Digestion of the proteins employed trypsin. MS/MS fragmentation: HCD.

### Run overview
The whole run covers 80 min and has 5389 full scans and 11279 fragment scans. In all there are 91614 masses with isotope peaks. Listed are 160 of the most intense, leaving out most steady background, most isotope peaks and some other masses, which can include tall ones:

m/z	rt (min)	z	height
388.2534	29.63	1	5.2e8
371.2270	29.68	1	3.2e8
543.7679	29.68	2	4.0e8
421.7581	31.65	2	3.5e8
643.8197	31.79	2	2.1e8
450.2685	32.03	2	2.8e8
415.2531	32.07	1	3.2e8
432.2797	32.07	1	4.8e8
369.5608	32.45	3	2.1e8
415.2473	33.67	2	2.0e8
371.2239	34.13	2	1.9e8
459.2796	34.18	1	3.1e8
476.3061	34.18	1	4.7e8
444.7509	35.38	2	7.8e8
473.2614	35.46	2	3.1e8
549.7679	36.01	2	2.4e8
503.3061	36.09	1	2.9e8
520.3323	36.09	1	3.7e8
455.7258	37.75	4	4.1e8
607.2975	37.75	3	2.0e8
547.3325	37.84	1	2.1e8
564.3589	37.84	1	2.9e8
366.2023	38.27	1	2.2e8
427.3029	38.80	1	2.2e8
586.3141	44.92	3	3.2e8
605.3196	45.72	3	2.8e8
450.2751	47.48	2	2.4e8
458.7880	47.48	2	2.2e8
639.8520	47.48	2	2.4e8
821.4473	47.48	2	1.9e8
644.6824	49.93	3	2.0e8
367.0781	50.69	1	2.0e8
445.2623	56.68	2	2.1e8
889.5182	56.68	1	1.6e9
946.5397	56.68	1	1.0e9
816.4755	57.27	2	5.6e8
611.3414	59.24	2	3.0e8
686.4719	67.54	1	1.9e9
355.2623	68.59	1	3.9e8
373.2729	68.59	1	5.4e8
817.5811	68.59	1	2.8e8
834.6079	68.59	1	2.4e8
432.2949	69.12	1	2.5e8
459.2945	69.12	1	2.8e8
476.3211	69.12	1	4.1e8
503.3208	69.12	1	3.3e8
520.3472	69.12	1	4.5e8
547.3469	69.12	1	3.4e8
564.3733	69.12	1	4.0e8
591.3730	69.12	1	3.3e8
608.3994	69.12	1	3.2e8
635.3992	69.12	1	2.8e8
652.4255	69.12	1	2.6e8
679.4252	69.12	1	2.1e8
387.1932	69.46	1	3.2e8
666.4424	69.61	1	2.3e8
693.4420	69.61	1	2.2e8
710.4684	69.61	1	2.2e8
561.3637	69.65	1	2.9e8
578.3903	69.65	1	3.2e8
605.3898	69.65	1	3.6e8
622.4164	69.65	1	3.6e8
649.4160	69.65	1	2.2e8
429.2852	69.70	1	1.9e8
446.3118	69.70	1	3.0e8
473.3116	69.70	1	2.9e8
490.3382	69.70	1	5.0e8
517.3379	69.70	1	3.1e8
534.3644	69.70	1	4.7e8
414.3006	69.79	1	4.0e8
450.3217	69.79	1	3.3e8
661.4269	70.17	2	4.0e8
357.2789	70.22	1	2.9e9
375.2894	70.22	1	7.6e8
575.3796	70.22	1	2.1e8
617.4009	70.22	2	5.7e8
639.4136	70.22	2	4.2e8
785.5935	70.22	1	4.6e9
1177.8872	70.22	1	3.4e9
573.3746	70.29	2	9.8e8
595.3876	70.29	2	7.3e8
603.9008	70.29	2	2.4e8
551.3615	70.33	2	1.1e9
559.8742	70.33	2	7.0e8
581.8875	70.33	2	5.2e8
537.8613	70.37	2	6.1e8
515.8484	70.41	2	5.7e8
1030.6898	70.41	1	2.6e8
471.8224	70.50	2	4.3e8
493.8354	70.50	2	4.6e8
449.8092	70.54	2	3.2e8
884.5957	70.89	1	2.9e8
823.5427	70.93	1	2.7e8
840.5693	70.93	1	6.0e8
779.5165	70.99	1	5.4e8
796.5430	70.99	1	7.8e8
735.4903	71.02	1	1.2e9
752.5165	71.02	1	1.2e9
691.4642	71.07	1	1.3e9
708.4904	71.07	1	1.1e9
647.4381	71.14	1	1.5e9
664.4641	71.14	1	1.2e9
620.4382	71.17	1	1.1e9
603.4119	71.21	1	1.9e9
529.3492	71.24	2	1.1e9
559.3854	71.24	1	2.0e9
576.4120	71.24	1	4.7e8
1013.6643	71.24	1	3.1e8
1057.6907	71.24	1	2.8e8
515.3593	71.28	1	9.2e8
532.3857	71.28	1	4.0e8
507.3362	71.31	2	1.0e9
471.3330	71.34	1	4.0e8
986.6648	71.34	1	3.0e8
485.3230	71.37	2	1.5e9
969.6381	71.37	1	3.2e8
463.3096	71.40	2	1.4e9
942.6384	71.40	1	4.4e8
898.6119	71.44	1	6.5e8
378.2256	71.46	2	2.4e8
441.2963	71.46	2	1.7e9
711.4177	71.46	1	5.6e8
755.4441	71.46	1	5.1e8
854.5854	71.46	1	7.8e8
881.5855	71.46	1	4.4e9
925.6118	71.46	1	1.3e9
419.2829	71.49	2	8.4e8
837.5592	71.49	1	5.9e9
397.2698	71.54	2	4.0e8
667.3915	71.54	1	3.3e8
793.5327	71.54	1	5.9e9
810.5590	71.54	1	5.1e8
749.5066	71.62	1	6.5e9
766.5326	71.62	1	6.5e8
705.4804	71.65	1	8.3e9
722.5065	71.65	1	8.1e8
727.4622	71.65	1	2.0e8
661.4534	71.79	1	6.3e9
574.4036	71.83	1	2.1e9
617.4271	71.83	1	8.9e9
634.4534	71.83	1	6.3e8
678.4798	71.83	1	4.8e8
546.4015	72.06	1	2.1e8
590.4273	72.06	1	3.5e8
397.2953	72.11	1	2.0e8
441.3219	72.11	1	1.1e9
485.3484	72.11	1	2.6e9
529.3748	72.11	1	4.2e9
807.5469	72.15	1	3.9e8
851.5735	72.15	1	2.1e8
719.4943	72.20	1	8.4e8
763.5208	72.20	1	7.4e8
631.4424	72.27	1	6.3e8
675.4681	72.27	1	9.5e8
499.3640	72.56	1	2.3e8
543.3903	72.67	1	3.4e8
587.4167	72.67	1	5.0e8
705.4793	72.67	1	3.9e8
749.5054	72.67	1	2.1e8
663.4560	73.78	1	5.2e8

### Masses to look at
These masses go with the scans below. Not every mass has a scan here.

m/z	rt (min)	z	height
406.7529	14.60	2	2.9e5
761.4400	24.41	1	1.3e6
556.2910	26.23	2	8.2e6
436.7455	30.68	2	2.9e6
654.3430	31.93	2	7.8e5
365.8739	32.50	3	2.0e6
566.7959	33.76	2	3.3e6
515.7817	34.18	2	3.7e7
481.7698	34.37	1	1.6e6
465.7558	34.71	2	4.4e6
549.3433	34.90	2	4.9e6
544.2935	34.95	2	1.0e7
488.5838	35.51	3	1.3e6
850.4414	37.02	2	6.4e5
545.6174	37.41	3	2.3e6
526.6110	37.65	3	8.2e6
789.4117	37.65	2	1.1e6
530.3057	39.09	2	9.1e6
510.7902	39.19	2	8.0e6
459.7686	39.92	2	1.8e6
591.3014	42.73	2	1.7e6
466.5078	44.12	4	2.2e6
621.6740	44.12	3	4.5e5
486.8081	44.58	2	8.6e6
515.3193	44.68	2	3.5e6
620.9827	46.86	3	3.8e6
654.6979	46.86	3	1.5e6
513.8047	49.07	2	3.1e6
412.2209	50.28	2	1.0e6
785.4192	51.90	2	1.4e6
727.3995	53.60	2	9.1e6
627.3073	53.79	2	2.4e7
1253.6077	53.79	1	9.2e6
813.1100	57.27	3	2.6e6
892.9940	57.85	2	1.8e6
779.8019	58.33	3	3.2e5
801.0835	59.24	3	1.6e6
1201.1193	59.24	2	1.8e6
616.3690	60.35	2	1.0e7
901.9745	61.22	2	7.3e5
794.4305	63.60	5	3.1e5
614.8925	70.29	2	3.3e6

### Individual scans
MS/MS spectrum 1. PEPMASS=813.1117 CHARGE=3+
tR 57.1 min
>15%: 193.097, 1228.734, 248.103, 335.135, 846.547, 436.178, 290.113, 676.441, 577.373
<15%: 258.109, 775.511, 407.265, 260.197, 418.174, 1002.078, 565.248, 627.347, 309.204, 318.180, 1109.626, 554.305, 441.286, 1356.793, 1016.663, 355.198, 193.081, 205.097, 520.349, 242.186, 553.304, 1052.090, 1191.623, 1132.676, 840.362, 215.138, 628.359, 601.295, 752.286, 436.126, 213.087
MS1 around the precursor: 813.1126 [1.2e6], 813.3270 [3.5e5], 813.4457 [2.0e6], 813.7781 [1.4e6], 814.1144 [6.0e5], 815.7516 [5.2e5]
Peak assignments: 260.197 -> y2 +LK, 407.265 -> y3 +F, 520.349 -> y4 +I, 577.373 -> y5 +G, 676.441 -> y6 +V, 775.511 -> y7 +V, 846.547 -> y8 +A, 1016.663 -> y10 +GI, 1228.734 -> y12 +PD, 1356.793 -> y13 +Q, 1052.090 -> y20²⁺, 335.135 -> b2 +(cam)-YN, 436.178 -> b3 +T, 840.362 -> b7, 242.186 -> y2-H2O, 418.174 -> b3-H2O, 565.248 -> b4-H2O, 752.286 -> b6-NH3, 193.097 -> a1, 205.097 -> FG internal, 213.087 -> PD internal, 258.109 -> GEA internal, 318.180 -> GIF internal, 441.286 -> ALKQ internal
Proposed peptide: (cam)-YNTFGEALKQPDGIAVVGIFLK
Match probability: 0.75
Close rivals: none of these, 0.25

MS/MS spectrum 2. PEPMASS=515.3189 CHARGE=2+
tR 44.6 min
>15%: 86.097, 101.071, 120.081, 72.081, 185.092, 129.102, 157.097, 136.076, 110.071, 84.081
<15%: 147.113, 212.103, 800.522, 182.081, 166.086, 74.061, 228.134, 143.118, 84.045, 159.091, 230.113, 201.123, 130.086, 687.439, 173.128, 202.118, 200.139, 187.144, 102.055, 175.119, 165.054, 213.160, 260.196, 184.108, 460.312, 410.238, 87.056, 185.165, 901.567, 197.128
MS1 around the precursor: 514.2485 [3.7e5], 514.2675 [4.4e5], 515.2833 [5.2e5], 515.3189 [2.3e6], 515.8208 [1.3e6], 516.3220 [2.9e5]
Peak assignments: 147.113 -> y1 +K, 260.196 -> y2 +L, 460.312 -> y4 +SL, 687.439 -> y6 +NL, 800.522 -> y7 +L, 901.567 -> y8 +T, 230.113 -> b2 +(cam)-AT, 129.102 -> y1-H2O, 130.086 -> y1-NH3, 212.103 -> b2-H2O, 101.071 -> a1, 202.118 -> a2, 173.128 -> LS-CO internal, 200.139 -> LN-CO internal, 201.123 -> LS internal, 228.134 -> LN internal, 74.061 -> imm(T), 84.081 -> imm(K-NH3), 86.097 -> imm(L/I), 87.056 -> imm(N)
Proposed peptide: (cam)-ATLNLSLLK
Match probability: 0.85
Close rivals: none of these, 0.15

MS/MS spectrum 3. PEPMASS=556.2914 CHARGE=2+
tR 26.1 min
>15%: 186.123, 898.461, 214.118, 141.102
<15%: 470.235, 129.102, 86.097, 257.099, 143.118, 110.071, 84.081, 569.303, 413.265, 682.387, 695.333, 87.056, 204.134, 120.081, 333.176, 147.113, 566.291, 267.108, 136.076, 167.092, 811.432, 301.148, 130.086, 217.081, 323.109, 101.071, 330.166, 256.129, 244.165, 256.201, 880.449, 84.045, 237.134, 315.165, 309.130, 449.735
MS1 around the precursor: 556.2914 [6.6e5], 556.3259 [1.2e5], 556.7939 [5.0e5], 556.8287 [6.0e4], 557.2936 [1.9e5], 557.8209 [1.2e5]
Peak assignments: 147.113 -> y1 +K, 204.134 -> y2 +G, 333.176 -> y3 +E, 470.235 -> y4 +H, 569.303 -> y5 +V, 682.387 -> y6 +I, 811.432 -> y7 +E, 898.461 -> y8 +S, 449.735 -> y8²⁺, 214.118 -> b2 +(cam)-GV, 301.148 -> b3 +S, 129.102 -> y1-H2O, 130.086 -> y1-NH3, 315.165 -> y3-H2O, 880.449 -> y8-H2O, 87.056 -> a1, 186.123 -> a2, 217.081 -> SE internal, 237.134 -> VH internal, 267.108 -> HE internal, 330.166 -> SEI internal, 84.045 -> imm(E-H2O), 84.081 -> imm(K-NH3), 86.097 -> imm(L/I), 110.071 -> imm(H)
Proposed peptide: (cam)-GVSEIVHEGK
Match probability: 0.70
Close rivals: none of these, 0.30

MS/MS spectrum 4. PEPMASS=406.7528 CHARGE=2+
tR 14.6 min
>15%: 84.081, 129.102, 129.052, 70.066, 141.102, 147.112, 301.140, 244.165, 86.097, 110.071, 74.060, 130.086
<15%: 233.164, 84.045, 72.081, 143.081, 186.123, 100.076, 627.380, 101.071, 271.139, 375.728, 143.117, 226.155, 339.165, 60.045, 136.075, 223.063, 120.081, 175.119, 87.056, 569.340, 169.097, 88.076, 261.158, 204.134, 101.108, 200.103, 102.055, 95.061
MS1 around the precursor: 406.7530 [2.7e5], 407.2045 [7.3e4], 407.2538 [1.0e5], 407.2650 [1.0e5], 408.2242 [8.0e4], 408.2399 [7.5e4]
Peak assignments: 147.112 -> y1 +K, 244.165 -> y2 +P, 627.380 -> y6, 186.123 -> b1 +(cam)-K, 569.340 -> b5, 129.102 -> y1-H2O, 130.086 -> y1-NH3, 226.155 -> y2-H2O, 271.139 -> AQA internal, 70.066 -> imm(P), 84.045 -> imm(Q-NH3), 84.081 -> imm(K-NH3), 86.097 -> imm(L/I), 101.071 -> imm(Q), 101.108 -> imm(K)
Proposed peptide: (cam)-KAQALPK
Match probability: 0.70
Close rivals: K(cam)AQALPK, 0.15; none of these, 0.15
The fragments leave the site open.

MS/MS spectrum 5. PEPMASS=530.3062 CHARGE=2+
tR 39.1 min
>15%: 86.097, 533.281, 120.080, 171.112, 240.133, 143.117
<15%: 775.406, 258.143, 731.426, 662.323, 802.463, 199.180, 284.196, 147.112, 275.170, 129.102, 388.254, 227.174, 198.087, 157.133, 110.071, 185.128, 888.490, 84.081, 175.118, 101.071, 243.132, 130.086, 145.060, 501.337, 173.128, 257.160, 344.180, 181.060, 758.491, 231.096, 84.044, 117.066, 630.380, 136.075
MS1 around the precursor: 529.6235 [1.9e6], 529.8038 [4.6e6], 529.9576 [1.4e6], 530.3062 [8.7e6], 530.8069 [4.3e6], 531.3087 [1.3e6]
Peak assignments: 147.112 -> y1 +K, 275.170 -> y2 +Q, 388.254 -> y3 +L, 501.337 -> y4 +I, 630.380 -> y5 +E, 731.426 -> y6 +T, 802.463 -> y7 +A, 145.060 -> b2 +GS, 258.143 -> b3 +L, 129.102 -> y1-H2O, 130.086 -> y1-NH3, 257.160 -> y2-H2O, 240.133 -> b3-H2O, 117.066 -> a2, 157.133 -> LA-CO internal, 185.128 -> LA internal, 199.180 -> IL-CO internal, 227.174 -> IL internal, 231.096 -> TE internal, 243.132 -> EI internal, 344.180 -> TEI internal, 84.044 -> imm(E-H2O), 84.081 -> imm(K-NH3), 86.097 -> imm(L/I), 101.071 -> imm(Q)
Proposed peptide: GSLATEILQK
Match probability: 0.99

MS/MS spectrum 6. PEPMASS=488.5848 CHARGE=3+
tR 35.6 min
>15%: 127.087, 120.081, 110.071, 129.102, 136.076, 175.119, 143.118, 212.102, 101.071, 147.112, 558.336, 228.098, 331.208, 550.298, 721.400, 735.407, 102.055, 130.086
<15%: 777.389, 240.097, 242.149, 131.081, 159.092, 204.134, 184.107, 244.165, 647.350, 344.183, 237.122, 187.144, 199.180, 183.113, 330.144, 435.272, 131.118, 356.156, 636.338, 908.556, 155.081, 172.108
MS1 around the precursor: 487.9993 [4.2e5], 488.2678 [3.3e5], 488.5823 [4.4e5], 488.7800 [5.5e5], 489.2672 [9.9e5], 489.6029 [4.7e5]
Peak assignments: 175.119 -> y1 +R, 435.272 -> y3 +IF, 550.298 -> y4 +D, 344.183 -> y5²⁺ +H, 777.389 -> b6, 102.055 -> imm(E), 110.071 -> imm(H), 120.081 -> imm(F)
Proposed peptide: (cam)-RIFSSEHDIFR
Match probability: 0.35
Close rivals: RIFSSE(cam)HDIFR, 0.05; none of these, 0.60
The fragments leave the site open.

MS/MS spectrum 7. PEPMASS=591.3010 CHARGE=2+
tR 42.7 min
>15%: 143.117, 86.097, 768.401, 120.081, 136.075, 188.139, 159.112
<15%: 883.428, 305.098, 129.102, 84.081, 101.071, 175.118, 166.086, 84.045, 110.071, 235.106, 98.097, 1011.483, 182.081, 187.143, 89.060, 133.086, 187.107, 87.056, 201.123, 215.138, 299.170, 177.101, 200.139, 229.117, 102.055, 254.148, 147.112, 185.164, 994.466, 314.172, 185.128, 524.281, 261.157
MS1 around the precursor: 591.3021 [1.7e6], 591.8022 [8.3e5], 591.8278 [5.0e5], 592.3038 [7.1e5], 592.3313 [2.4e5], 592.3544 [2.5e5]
Peak assignments: 175.118 -> y1 +R, 524.281 -> y4 +SVY, 768.401 -> y6 +PF, 883.428 -> y7 +D, 1011.483 -> y8 +Q, 299.170 -> b2 +(cam)-LQ, 994.466 -> y8-NH3, 143.117 -> a1, 159.112 -> SV-CO internal, 187.107 -> SV internal, 235.106 -> FS internal, 84.045 -> imm(Q-NH3), 86.097 -> imm(L/I), 101.071 -> imm(Q), 120.081 -> imm(F), 136.075 -> imm(Y)
Proposed peptide: (cam)-LQDPFSVYR
Match probability: 0.90

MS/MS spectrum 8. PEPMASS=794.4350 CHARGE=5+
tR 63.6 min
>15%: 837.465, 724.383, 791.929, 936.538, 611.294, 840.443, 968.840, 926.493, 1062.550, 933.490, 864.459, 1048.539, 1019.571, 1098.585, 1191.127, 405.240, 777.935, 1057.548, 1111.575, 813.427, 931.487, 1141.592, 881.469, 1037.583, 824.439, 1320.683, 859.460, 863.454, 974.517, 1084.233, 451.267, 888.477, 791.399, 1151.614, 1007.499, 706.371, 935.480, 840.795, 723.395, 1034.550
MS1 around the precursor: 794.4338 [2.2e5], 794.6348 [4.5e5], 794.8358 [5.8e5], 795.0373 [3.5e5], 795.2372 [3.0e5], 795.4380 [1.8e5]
Peak assignments: 451.267 -> b4, 611.294 -> b5 +C(cam), 724.383 -> b6 +L, 837.465 -> b7 +L, 936.538 -> b8 +V, 1037.583 -> b9 +T, 723.395 -> b13²⁺, 791.929 -> b14²⁺ +H, 933.490 -> b17²⁺ +PAD, 1057.548 -> b19²⁺ +FT, 1141.592 -> b21²⁺ +PA, 1191.127 -> b22²⁺ +V, 968.840 -> b27³⁺, 706.371 -> b6-H2O, 1019.571 -> b9-H2O, 1048.539 -> b19-H2O²⁺
Proposed peptide: LLSHC(cam)LLVTLASHHPADFTPAVHASLDKFLASVSTVL
Match probability: 0.45
Close rivals: LLSHC(cam)LLVTLASHHPADFTPAVHASLDKFIASVSTVL, 0.45
Leucine and isoleucine cannot be told apart here.

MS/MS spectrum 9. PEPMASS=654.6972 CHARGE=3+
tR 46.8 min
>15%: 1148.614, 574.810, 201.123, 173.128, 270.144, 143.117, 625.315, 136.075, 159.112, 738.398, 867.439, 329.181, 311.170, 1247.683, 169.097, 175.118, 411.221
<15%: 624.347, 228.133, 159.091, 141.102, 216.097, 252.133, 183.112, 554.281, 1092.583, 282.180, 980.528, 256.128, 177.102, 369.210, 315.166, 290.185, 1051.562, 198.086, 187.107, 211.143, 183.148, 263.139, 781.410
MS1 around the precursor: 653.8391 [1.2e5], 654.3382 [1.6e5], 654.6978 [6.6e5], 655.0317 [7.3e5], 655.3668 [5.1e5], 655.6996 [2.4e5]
Peak assignments: 175.118 -> y1 +R, 554.281 -> y4 +NAH(cam), 625.315 -> y5 +A, 738.398 -> y6 +I, 867.439 -> y7 +E, 980.528 -> y8 +L, 1051.562 -> y9 +A, 1148.614 -> y10 +P, 574.810 -> y10²⁺, 1247.683 -> y11 +V, 624.347 -> y11²⁺, 201.123 -> b2 +IS, 183.112 -> b2-H2O, 270.144 -> b3-H2O, 369.210 -> b4-H2O, 173.128 -> a2, 141.102 -> PA-CO internal, 159.112 -> SV-CO internal, 169.097 -> PA internal, 187.107 -> SV internal, 198.086 -> QS-H2O internal, 216.097 -> QS internal, 228.133 -> VQ internal, 282.180 -> PAL internal, 311.170 -> QSI-H2O internal, 315.166 -> SVQ internal, 329.181 -> QSI internal, 411.221 -> PALE internal
Proposed peptide: ISSVQSIVPALEIANAH(cam)R
Match probability: 0.70
Close rivals: none of these, 0.30

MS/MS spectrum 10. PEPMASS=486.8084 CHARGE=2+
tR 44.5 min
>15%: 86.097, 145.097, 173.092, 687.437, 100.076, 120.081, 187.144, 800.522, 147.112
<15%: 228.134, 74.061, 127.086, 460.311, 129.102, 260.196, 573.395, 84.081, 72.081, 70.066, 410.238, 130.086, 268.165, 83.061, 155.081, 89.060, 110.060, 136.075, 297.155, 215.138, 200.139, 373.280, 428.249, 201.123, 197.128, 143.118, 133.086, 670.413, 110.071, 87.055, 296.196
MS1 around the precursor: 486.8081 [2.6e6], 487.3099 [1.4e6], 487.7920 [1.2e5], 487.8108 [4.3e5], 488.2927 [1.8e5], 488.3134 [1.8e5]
Compared with scan 2, this peptide measures about 57.02 Da lighter. Recurring here: scan 2's y1, y2, y4, y6 and y7. Shifted by that mass: scan 2's b2 to 173.092.
Peak assignments: 147.112 -> y1 +K, 260.196 -> y2 +L, 373.280 -> y3 +L, 460.311 -> y4 +S, 573.395 -> y5 +L, 687.437 -> y6 +N, 800.522 -> y7 +L, 173.092 -> b2 +AT, 129.102 -> y1-H2O, 130.086 -> y1-NH3, 670.413 -> y6-NH3, 155.081 -> b2-H2O, 268.165 -> b3-H2O, 145.097 -> a2, 187.144 -> TL-CO internal, 197.128 -> TL-H2O internal, 200.139 -> LN-CO internal, 201.123 -> LS internal, 215.138 -> TL internal, 228.134 -> LN internal, 428.249 -> LNLS internal, 74.061 -> imm(T), 84.081 -> imm(K-NH3), 86.097 -> imm(L/I), 87.055 -> imm(N)
Proposed peptide: ATLNLSLLK
Match probability: 0.99

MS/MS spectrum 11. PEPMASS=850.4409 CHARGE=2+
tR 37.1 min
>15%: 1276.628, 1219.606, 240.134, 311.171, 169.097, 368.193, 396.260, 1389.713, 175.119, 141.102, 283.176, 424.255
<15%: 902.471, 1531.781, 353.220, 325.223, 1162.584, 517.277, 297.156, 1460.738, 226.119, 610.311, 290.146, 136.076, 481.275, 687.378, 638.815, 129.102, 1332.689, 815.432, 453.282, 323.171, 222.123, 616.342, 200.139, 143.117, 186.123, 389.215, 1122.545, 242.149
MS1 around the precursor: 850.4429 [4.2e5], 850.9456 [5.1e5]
Peak assignments: no assignments
Proposed peptide: unassigned

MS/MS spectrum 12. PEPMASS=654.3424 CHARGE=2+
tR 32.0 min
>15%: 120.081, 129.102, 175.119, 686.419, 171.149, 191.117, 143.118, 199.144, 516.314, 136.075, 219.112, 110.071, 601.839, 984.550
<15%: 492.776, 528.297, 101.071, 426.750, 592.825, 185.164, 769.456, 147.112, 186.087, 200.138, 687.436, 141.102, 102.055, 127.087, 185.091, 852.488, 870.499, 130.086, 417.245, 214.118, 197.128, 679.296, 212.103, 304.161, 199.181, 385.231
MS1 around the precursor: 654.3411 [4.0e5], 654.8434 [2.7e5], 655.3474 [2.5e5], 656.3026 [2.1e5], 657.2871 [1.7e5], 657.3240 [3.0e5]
Peak assignments: 175.119 -> y1 +R, 304.161 -> y2 +E, 417.245 -> y3 +I, 516.314 -> y4 +V, 686.419 -> y6 +GL, 102.055 -> imm(E), 120.081 -> imm(F)
Proposed peptide: (cam)-FANTMGLVIER
Match probability: 0.35
Close rivals: FANTM(cam)GLVIER, 0.20; none of these, 0.45
The fragments leave the site open.

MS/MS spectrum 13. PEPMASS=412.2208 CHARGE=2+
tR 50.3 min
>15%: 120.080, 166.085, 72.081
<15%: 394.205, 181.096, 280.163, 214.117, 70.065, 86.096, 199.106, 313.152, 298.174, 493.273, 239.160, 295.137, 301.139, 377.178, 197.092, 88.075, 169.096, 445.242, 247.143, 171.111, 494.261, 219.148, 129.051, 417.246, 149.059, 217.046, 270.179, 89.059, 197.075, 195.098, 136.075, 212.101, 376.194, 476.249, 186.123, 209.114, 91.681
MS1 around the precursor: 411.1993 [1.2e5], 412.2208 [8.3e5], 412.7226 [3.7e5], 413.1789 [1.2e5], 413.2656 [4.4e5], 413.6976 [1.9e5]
Peak assignments: 166.085 -> y1 +F, 313.152 -> y2 +F, 214.117 -> b2 +VN, 197.092 -> b2-NH3, 394.205 -> b4-H2O, 493.273 -> b5-H2O, 494.261 -> b5-NH3, 186.123 -> a2, 171.111 -> PT-CO internal, 181.096 -> PT-H2O internal, 199.106 -> PT internal, 212.101 -> NP internal, 219.148 -> VF-CO internal, 247.143 -> VF internal, 280.163 -> PTV-H2O internal, 298.174 -> PTV internal, 445.242 -> PTVF internal, 70.065 -> imm(P), 72.081 -> imm(V), 120.080 -> imm(F)
Proposed peptide: VNPTVFF
Match probability: 0.75
Close rivals: none of these, 0.25

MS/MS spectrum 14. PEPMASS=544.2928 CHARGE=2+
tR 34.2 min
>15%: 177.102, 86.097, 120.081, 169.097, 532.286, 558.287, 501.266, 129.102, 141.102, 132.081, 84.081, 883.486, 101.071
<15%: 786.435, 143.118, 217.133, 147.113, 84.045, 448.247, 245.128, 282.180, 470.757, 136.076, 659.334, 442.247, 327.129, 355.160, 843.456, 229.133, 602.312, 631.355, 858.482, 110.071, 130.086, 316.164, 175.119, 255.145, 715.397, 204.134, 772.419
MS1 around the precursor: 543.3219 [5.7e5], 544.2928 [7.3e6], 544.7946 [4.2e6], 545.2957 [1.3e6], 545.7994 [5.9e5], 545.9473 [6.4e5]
Peak assignments: 147.113 -> y1 +K, 501.266 -> y4 +PEQ, 602.312 -> y5 +T, 715.397 -> y6 +L, 786.435 -> y7 +A, 883.486 -> y8 +P, 442.247 -> y8²⁺, 129.102 -> y1-H2O, 130.086 -> y1-NH3, 177.102 -> a1, 141.102 -> PA-CO internal, 169.097 -> PA internal, 282.180 -> PAL internal, 355.160 -> PEQ internal, 84.045 -> imm(E-H2O), 84.081 -> imm(K-NH3), 86.097 -> imm(L/I), 101.071 -> imm(Q), 120.081 -> imm(F)
Proposed peptide: (cam)-FPALTPEQK
Match probability: 0.45
Close rivals: FPALTPE(cam)QK, 0.30; none of these, 0.25
The fragments leave the site open.

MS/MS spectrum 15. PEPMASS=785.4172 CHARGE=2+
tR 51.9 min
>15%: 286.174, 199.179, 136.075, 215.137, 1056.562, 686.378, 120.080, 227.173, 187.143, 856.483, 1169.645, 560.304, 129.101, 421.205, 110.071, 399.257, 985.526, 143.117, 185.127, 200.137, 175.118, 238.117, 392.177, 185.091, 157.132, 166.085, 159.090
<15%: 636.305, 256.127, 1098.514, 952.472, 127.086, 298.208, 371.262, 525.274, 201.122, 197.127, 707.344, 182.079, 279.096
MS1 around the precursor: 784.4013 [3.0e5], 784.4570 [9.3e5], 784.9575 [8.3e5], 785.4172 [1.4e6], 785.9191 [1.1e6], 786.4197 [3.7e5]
Peak assignments: 525.274 -> y6, 952.472 -> y10, 227.173 -> b2 +LL, 199.179 -> a2, 110.071 -> imm(H), 136.075 -> imm(Y)
Proposed peptide: LLYDLADQLHAAVGA
Match probability: 0.50
Close rivals: none of these, 0.50

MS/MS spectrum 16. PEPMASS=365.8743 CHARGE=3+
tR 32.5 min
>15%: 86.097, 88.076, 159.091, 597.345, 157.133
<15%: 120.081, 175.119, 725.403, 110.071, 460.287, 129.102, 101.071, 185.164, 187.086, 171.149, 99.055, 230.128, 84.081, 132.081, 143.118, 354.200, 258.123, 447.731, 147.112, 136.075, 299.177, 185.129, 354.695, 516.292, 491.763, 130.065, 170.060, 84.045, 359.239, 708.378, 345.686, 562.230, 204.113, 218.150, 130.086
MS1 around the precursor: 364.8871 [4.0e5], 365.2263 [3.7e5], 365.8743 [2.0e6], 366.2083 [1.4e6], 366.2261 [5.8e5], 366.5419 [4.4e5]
Peak assignments: 175.119 -> y1 +R, 359.239 -> y3 +AL, 460.287 -> y4 +T, 597.345 -> y5 +H, 299.177 -> y5²⁺, 725.403 -> y6 +Q, 491.763 -> y8²⁺ +AW, 185.129 -> b2 +LA, 708.378 -> y6-NH3, 354.200 -> y6-H2O²⁺, 354.695 -> y6-NH3²⁺, 447.731 -> y7-NH3²⁺, 157.133 -> a2, 230.128 -> AW-CO internal, 258.123 -> AW internal, 84.045 -> imm(Q-NH3), 86.097 -> imm(L/I), 101.071 -> imm(Q), 110.071 -> imm(H), 159.091 -> imm(W)
Proposed peptide: LAWQHTALR
Match probability: 0.99

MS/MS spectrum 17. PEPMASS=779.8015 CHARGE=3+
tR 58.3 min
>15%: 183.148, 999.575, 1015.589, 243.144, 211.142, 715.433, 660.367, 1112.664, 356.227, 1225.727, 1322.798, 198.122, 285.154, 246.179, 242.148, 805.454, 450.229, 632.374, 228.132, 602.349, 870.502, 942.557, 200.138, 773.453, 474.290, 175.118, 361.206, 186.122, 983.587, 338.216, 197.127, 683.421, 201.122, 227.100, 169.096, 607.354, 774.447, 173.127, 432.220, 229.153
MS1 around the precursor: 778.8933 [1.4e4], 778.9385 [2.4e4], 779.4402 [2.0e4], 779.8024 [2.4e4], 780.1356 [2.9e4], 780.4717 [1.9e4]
Peak assignments: 246.179 -> y2 +VK, 361.206 -> y3 +D, 474.290 -> y4 +I, 602.349 -> y5 +Q, 715.433 -> y6 +L, 942.557 -> y8 +NI, 999.575 -> y9 +G, 1322.798 -> y12 +PII, 243.144 -> b2 +(cam)-GK, 356.227 -> b3 +L, 607.354 -> b6 +PPG, 805.454 -> b8 +PT, 1015.589 -> b10 +PL, 1225.727 -> b12 +PI, 229.153 -> y2-NH3, 338.216 -> b3-H2O, 183.148 -> LP-CO internal, 200.138 -> NI-CO internal, 211.142 -> LP internal, 228.132 -> NI internal, 242.148 -> LQ internal, 285.154 -> IGN internal
Proposed peptide: (cam)-GKLPPGPTPLPIIGNILQIDVK
Match probability: 0.55
Close rivals: (cam)-GKLPPGPTPLPILGNILQLDVK, 0.20; none of these, 0.25
Leucine and isoleucine cannot be told apart here.

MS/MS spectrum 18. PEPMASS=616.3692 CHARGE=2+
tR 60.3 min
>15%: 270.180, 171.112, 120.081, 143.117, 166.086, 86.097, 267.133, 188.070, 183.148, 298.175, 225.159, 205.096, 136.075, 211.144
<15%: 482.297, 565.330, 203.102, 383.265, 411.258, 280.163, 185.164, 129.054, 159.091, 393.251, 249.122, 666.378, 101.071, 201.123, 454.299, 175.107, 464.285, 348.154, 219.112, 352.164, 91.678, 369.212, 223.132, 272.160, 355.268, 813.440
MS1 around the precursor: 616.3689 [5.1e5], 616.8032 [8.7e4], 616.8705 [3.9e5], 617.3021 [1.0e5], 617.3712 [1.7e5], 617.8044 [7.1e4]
Peak assignments: 166.086 -> y1 +F, 267.133 -> y2 +T, 171.112 -> b2 +AV, 270.180 -> b3 +V, 383.265 -> b4 +L, 249.122 -> y2-H2O, 143.117 -> a2, 355.268 -> a4, 175.107 -> TT-CO internal, 183.148 -> LP-CO internal, 201.123 -> IS internal, 203.102 -> TT internal, 211.144 -> LP internal, 272.160 -> SLA internal, 280.163 -> PIS-H2O internal, 298.175 -> PIS internal, 411.258 -> LPIS internal, 482.297 -> PISLA internal, 86.097 -> imm(L/I), 120.081 -> imm(F)
Proposed peptide: AVVLPISLATTF
Match probability: 0.75
Close rivals: none of these, 0.25

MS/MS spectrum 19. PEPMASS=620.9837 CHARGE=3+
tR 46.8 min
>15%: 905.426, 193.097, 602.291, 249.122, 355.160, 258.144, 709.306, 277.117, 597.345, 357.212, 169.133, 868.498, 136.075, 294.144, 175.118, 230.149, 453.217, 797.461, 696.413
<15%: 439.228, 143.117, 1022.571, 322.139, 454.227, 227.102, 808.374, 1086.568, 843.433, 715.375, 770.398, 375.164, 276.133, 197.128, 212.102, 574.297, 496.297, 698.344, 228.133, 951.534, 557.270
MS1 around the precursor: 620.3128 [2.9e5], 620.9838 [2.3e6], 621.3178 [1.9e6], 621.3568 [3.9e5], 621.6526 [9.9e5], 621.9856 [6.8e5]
Peak assignments: no assignments
Proposed peptide: no reliable match

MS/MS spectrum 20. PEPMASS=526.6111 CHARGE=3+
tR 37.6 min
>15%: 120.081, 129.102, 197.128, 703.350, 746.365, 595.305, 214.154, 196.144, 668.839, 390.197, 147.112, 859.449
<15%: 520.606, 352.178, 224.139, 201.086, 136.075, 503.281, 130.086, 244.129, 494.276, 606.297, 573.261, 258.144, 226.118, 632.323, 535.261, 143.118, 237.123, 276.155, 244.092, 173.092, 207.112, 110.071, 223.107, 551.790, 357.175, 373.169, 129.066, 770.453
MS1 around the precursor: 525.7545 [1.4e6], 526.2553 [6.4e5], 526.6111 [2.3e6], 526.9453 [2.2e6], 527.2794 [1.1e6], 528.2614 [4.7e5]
Peak assignments: 147.112 -> y1 +K, 276.155 -> y2 +E, 390.197 -> y3 +N, 503.281 -> y4 +I, 632.323 -> y5 +E, 746.365 -> y6 +N, 859.449 -> y7 +L, 494.276 -> y8²⁺ +K, 551.790 -> y9²⁺ +D, 595.305 -> y10²⁺ +S, 668.839 -> y11²⁺ +F, 129.102 -> y1-H2O, 130.086 -> y1-NH3, 258.144 -> y2-H2O, 373.169 -> y3-NH3, 224.139 -> b2-H2O, 573.261 -> b5-H2O, 214.154 -> a2, 520.606 -> precursor-H2O³⁺, 244.092 -> NE internal, 244.129 -> DK internal, 357.175 -> LNE internal, 120.081 -> imm(F)
Proposed peptide: QLFSDKLNEINEK
Match probability: 0.99

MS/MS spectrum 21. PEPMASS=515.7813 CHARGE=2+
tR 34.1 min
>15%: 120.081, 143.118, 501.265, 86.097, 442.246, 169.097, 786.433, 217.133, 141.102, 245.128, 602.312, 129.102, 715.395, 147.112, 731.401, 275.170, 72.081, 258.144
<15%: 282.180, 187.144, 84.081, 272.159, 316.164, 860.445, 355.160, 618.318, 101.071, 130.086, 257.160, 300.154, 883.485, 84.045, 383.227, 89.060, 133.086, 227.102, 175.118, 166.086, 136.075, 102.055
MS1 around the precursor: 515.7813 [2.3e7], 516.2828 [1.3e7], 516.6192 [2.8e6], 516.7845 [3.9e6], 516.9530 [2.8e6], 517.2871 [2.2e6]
Peak assignments: 147.112 -> y1 +K, 275.170 -> y2 +Q, 501.265 -> y4 +PE, 602.312 -> y5 +T, 715.395 -> y6 +L, 786.433 -> y7 +A, 883.485 -> y8 +P, 442.246 -> y8²⁺, 245.128 -> b2 +FP, 316.164 -> b3 +A, 129.102 -> y1-H2O, 130.086 -> y1-NH3, 257.160 -> y2-H2O, 258.144 -> y2-NH3, 217.133 -> a2, 141.102 -> PA-CO internal, 169.097 -> PA internal, 227.102 -> PE internal, 282.180 -> PAL internal, 355.160 -> PEQ internal, 383.227 -> PALT internal, 84.045 -> imm(E-H2O), 84.081 -> imm(K-NH3), 86.097 -> imm(L/I), 101.071 -> imm(Q), 102.055 -> imm(E), 120.081 -> imm(F)
Proposed peptide: FPALTPEQK
Match probability: 0.99

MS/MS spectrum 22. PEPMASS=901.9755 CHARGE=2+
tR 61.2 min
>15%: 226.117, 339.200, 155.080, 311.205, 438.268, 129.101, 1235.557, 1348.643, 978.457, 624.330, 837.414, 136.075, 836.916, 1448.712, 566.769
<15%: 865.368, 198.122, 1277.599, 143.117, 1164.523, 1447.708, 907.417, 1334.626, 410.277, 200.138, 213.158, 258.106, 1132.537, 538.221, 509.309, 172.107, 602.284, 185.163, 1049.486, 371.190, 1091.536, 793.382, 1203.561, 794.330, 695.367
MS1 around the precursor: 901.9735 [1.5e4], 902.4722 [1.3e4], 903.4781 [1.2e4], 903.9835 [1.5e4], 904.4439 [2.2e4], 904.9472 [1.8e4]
Peak assignments: 695.367 -> y13²⁺, 129.101 -> y1-H2O, 200.138 -> a2
Proposed peptide: (cam)-AVADAIRTSLGPKGM(ox)DK
Match probability: 0.35
Close rivals: none of these, 0.65

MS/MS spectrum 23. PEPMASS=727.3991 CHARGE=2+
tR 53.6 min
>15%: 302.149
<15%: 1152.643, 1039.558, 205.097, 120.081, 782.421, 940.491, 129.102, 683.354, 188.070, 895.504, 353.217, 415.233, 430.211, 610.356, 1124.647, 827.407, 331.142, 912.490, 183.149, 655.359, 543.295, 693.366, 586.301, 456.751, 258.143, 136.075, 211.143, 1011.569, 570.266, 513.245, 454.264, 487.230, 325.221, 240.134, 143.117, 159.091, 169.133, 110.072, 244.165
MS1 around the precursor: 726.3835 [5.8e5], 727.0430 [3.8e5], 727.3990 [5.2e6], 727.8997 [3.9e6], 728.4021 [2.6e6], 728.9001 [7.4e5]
Peak assignments: 205.097 -> y1 +W, 302.149 -> y2 +P, 415.233 -> y3 +I, 258.143 -> b2 +KE, 454.264 -> b4 +PV, 610.356 -> b6 +GV, 827.407 -> b8 +C(cam)G, 940.491 -> b9 +I, 1039.558 -> b10 +V, 1152.643 -> b11 +I, 240.134 -> b2-H2O, 912.490 -> a9, 1011.569 -> a10, 1124.647 -> a11, 183.149 -> IP-CO internal, 211.143 -> IP internal, 331.142 -> C(cam)GI internal, 353.217 -> PVGV internal, 430.211 -> VC(cam)GI internal, 513.245 -> PVGVC(cam) internal, 570.266 -> PVGVC(cam)G internal, 159.091 -> imm(W)
Proposed peptide: KEPVGVC(cam)GIVIPW
Match probability: 0.99

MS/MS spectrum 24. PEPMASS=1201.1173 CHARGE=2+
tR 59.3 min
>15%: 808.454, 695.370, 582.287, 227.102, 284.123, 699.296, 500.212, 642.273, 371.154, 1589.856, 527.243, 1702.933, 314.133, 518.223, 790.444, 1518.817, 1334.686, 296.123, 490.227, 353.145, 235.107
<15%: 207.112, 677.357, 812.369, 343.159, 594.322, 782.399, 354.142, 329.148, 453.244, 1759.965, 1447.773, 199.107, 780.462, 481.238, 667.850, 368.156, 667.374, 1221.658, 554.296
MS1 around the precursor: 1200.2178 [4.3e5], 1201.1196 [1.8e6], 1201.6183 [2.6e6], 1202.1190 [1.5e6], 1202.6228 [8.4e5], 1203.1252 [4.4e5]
Peak assignments: 329.148 -> y2 +FY, 642.273 -> y5 +PES, 699.296 -> y6 +G, 453.244 -> b4, 582.287 -> b5 +E, 695.370 -> b6 +L, 808.454 -> b7 +L, 1334.686 -> b12, 667.850 -> b12²⁺, 1447.773 -> b13 +I, 1518.817 -> b14 +A, 1589.856 -> b15 +A, 1702.933 -> b16 +I, 1759.965 -> b17 +G, 677.357 -> b6-H2O, 790.444 -> b7-H2O, 667.374 -> a6, 780.462 -> a7, 199.107 -> PE-CO internal, 207.112 -> SF-CO internal, 227.102 -> PE internal, 235.107 -> SF internal, 284.123 -> GPE internal, 296.123 -> PES-H2O internal, 314.133 -> PES internal, 343.159 -> IND internal, 368.156 -> THE internal, 371.154 -> GPES internal, 481.238 -> ITHE internal, 527.243 -> PSIND internal
Proposed peptide: TITHELLPSINDIAAIGPESFY
Match probability: 0.99

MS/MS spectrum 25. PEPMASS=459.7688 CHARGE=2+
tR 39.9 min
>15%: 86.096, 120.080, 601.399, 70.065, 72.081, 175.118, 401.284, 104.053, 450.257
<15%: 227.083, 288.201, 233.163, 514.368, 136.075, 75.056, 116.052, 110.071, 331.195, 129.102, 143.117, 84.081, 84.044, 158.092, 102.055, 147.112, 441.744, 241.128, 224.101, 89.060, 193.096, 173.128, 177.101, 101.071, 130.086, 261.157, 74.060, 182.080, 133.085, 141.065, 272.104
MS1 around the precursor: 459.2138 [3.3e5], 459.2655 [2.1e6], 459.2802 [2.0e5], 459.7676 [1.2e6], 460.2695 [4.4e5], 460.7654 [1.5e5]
Peak assignments: no assignments
Proposed peptide: no reliable match

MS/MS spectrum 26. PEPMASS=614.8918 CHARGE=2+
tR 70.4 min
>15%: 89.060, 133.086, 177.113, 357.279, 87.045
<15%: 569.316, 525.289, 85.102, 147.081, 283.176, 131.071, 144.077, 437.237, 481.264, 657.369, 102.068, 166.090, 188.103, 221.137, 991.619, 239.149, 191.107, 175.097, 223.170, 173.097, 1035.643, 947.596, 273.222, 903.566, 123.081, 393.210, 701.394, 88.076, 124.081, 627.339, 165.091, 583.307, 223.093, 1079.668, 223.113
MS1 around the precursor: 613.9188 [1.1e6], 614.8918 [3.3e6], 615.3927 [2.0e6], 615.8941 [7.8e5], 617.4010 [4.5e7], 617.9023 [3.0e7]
Peak assignments: no assignments
Proposed peptide: no peptide assigned

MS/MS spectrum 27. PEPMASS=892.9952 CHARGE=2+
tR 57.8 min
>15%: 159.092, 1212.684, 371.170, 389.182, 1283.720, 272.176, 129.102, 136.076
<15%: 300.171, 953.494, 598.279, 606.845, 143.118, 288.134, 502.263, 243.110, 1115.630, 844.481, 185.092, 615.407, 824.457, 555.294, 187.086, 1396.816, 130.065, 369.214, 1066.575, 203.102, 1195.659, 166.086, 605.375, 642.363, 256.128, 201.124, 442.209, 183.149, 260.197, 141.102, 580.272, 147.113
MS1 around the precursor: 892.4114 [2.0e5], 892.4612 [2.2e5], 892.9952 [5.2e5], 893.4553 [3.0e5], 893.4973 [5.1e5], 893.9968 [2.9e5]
Peak assignments: 147.113 -> y1 +K, 260.197 -> y2 +L, 615.407 -> y5 +LLE, 844.481 -> y7 +ND, 1115.630 -> y10 +GTL, 1212.684 -> y11 +P, 606.845 -> y11²⁺, 1283.720 -> y12 +A, 642.363 -> y12²⁺, 1396.816 -> y13 +I, 203.102 -> b2 +TT, 389.182 -> b3 +W, 502.263 -> b4 +I, 129.102 -> y1-H2O, 1195.659 -> y11-NH3, 185.092 -> b2-H2O, 371.170 -> b3-H2O, 555.294 -> b5-H2O, 256.128 -> PGT internal, 272.176 -> WI-CO internal, 288.134 -> TW internal, 300.171 -> WI internal, 369.214 -> PGTL internal, 598.279 -> PGTLND internal, 159.092 -> imm(W)
Proposed peptide: TTWIAPGTLNDLLELK
Match probability: 0.99

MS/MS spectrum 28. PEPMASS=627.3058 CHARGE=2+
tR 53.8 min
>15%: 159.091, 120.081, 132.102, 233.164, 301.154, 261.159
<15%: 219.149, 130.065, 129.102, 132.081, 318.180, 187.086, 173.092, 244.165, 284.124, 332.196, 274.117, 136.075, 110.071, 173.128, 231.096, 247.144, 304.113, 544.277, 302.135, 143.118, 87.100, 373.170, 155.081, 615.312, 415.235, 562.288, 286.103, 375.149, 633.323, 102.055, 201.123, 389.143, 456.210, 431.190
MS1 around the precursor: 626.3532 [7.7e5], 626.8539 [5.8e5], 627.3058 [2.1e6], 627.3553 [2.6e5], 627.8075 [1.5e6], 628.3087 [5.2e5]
Peak assignments: 132.102 -> y1 +L, 318.180 -> y2 +W, 261.159 -> b2 +LF, 332.196 -> b3 +A, 562.288 -> b5 +TE, 633.323 -> b6 +A, 415.235 -> b4-H2O, 544.277 -> b5-H2O, 615.312 -> b6-H2O, 233.164 -> a2, 155.081 -> AT-H2O internal, 173.092 -> AT internal, 231.096 -> TE internal, 284.124 -> ATE-H2O internal, 286.103 -> TSD-H2O internal, 302.135 -> ATE internal, 304.113 -> TSD internal, 373.170 -> ATEA internal, 375.149 -> ATSD internal, 389.143 -> SDW internal, 102.055 -> imm(E), 120.081 -> imm(F), 159.091 -> imm(W)
Proposed peptide: LFATEATSDWL
Match probability: 0.99

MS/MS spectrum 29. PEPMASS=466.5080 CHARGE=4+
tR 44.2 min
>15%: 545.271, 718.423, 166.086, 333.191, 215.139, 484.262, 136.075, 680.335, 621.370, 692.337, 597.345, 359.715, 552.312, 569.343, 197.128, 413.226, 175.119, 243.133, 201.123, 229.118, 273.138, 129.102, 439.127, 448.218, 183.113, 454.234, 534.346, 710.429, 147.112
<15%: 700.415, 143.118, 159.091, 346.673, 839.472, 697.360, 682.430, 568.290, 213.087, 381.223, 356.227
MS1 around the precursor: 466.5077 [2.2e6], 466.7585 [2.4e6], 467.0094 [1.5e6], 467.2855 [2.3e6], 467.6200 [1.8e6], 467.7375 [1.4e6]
Peak assignments: 175.119 -> y1 +R, 413.226 -> y3 +HT, 484.262 -> y4 +A, 597.345 -> y5 +L, 710.429 -> y6 +L, 839.472 -> y7 +E, 697.360 -> b6, 381.223 -> b3-NH3, 680.335 -> b6-NH3, 454.234 -> b8-H2O²⁺, 568.290 -> b10-H2O²⁺
Proposed peptide: QLRPSDVEVELLAHTR
Match probability: 0.90

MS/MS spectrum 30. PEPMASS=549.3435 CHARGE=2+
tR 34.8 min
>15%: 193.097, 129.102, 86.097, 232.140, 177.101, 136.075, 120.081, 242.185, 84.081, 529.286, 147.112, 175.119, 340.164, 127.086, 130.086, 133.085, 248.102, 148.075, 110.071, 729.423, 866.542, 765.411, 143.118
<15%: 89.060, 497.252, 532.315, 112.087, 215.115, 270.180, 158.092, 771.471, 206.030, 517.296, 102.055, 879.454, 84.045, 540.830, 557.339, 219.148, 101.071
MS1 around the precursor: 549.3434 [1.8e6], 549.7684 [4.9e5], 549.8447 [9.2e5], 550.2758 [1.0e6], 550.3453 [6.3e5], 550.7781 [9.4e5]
Peak assignments: 175.119 -> y1 +R, 232.140 -> y2 +G, 771.471 -> y7, 866.542 -> b7, 158.092 -> y1-NH3, 215.115 -> y2-NH3, 540.830 -> precursor-NH3²⁺, 84.045 -> imm(E-H2O), 86.097 -> imm(L/I), 102.055 -> imm(E), 112.087 -> imm(R-NH3)
Proposed peptide: (cam)-RIILLAEGR
Match probability: 0.30
Close rivals: none of these, 0.70

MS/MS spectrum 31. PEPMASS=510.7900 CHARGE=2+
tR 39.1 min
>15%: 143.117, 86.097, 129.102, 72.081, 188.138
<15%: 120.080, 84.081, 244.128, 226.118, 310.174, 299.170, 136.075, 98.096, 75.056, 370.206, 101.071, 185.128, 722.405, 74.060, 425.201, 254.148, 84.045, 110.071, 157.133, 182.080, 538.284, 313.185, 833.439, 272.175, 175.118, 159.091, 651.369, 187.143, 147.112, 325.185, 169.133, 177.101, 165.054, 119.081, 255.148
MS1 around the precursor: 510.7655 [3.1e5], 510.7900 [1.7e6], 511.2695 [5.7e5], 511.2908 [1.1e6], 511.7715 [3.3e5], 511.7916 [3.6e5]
Peak assignments: 147.112 -> y1 +K, 310.174 -> y2 +Y, 538.284 -> y4 +DL, 651.369 -> y5 +L, 370.206 -> b4, 129.102 -> y1-H2O, 101.071 -> a2, 313.185 -> ALQ internal, 84.045 -> imm(Q-NH3), 84.081 -> imm(K-NH3), 86.097 -> imm(L/I), 136.075 -> imm(Y)
Proposed peptide: GALQLDLYK
Match probability: 0.60
Close rivals: none of these, 0.40

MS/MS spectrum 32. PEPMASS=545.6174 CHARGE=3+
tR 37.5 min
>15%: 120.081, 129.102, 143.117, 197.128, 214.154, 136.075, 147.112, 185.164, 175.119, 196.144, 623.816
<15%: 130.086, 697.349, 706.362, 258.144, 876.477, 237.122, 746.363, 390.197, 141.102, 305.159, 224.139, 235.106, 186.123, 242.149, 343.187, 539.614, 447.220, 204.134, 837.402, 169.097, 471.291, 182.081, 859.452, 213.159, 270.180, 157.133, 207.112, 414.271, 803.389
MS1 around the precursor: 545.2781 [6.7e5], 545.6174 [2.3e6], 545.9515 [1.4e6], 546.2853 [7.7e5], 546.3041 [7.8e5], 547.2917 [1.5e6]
Peak assignments: 147.112 -> y1 +K, 390.197 -> y3 +NE, 746.363 -> y6 +NEI, 859.452 -> y7 +L, 623.816 -> y10²⁺ +SDK(cam), 697.349 -> y11²⁺ +F, 242.149 -> b2 +QL, 129.102 -> y1-H2O, 130.086 -> y1-NH3, 258.144 -> y2-H2O, 224.139 -> b2-H2O, 214.154 -> a2, 539.614 -> precursor-H2O³⁺, 207.112 -> FS-CO internal, 235.106 -> FS internal, 120.081 -> imm(F)
Proposed peptide: QLFSDK(cam)LNEINEK
Match probability: 0.20
Close rivals: QLFSD(cam)KLNEINEK, 0.20; none of these, 0.60
The fragments leave the site open.

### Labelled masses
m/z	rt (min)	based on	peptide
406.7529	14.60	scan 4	(cam)-KAQALPK (site uncertain)
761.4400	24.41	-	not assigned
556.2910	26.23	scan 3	(cam)-GVSEIVHEGK (uncertain)
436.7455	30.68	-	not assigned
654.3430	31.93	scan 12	(cam)-FANTMGLVIER (only a guess)
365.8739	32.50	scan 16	LAWQHTALR
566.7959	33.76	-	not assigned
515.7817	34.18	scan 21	FPALTPEQK
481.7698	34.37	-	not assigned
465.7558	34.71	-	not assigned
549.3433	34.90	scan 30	(cam)-RIILLAEGR (only a guess)
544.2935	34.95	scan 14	(cam)-FPALTPEQK (only a guess)
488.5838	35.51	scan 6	(cam)-RIFSSEHDIFR (only a guess)
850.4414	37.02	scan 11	not assigned
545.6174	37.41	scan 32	QLFSDK(cam)LNEINEK (only a guess)
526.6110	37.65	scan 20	QLFSDKLNEINEK
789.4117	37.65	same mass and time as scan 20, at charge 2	QLFSDKLNEINEK
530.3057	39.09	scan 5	GSLATEILQK
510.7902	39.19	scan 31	GALQLDLYK (uncertain)
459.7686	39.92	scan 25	not assigned
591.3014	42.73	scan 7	(cam)-LQDPFSVYR
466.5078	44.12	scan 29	QLRPSDVEVELLAHTR
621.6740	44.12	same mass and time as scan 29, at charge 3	QLRPSDVEVELLAHTR
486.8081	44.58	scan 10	ATLNLSLLK
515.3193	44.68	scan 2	(cam)-ATLNLSLLK
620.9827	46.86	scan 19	not assigned
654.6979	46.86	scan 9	ISSVQSIVPALEIANAH(cam)R (uncertain)
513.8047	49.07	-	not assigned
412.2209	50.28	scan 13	VNPTVFF (uncertain)
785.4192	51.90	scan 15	LLYDLADQLHAAVGA (uncertain)
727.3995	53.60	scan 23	KEPVGVC(cam)GIVIPW
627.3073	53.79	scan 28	LFATEATSDWL
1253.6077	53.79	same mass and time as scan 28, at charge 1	LFATEATSDWL
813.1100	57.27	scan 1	(cam)-YNTFGEALKQPDGIAVVGIFLK (uncertain)
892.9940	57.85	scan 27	TTWIAPGTLNDLLELK
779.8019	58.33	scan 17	(cam)-GKLPPGPTPLPIIGNILQIDVK (uncertain)
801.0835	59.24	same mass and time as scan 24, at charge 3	TITHELLPSINDIAAIGPESFY
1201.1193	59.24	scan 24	TITHELLPSINDIAAIGPESFY
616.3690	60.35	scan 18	AVVLPISLATTF (uncertain)
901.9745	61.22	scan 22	(cam)-AVADAIRTSLGPKGM(ox)DK (only a guess)
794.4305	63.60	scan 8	LLSHC(cam)LLVTLASHHPADFTPAVHASLDKFLASVSTVL (I or L uncertain)
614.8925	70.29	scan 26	not assigned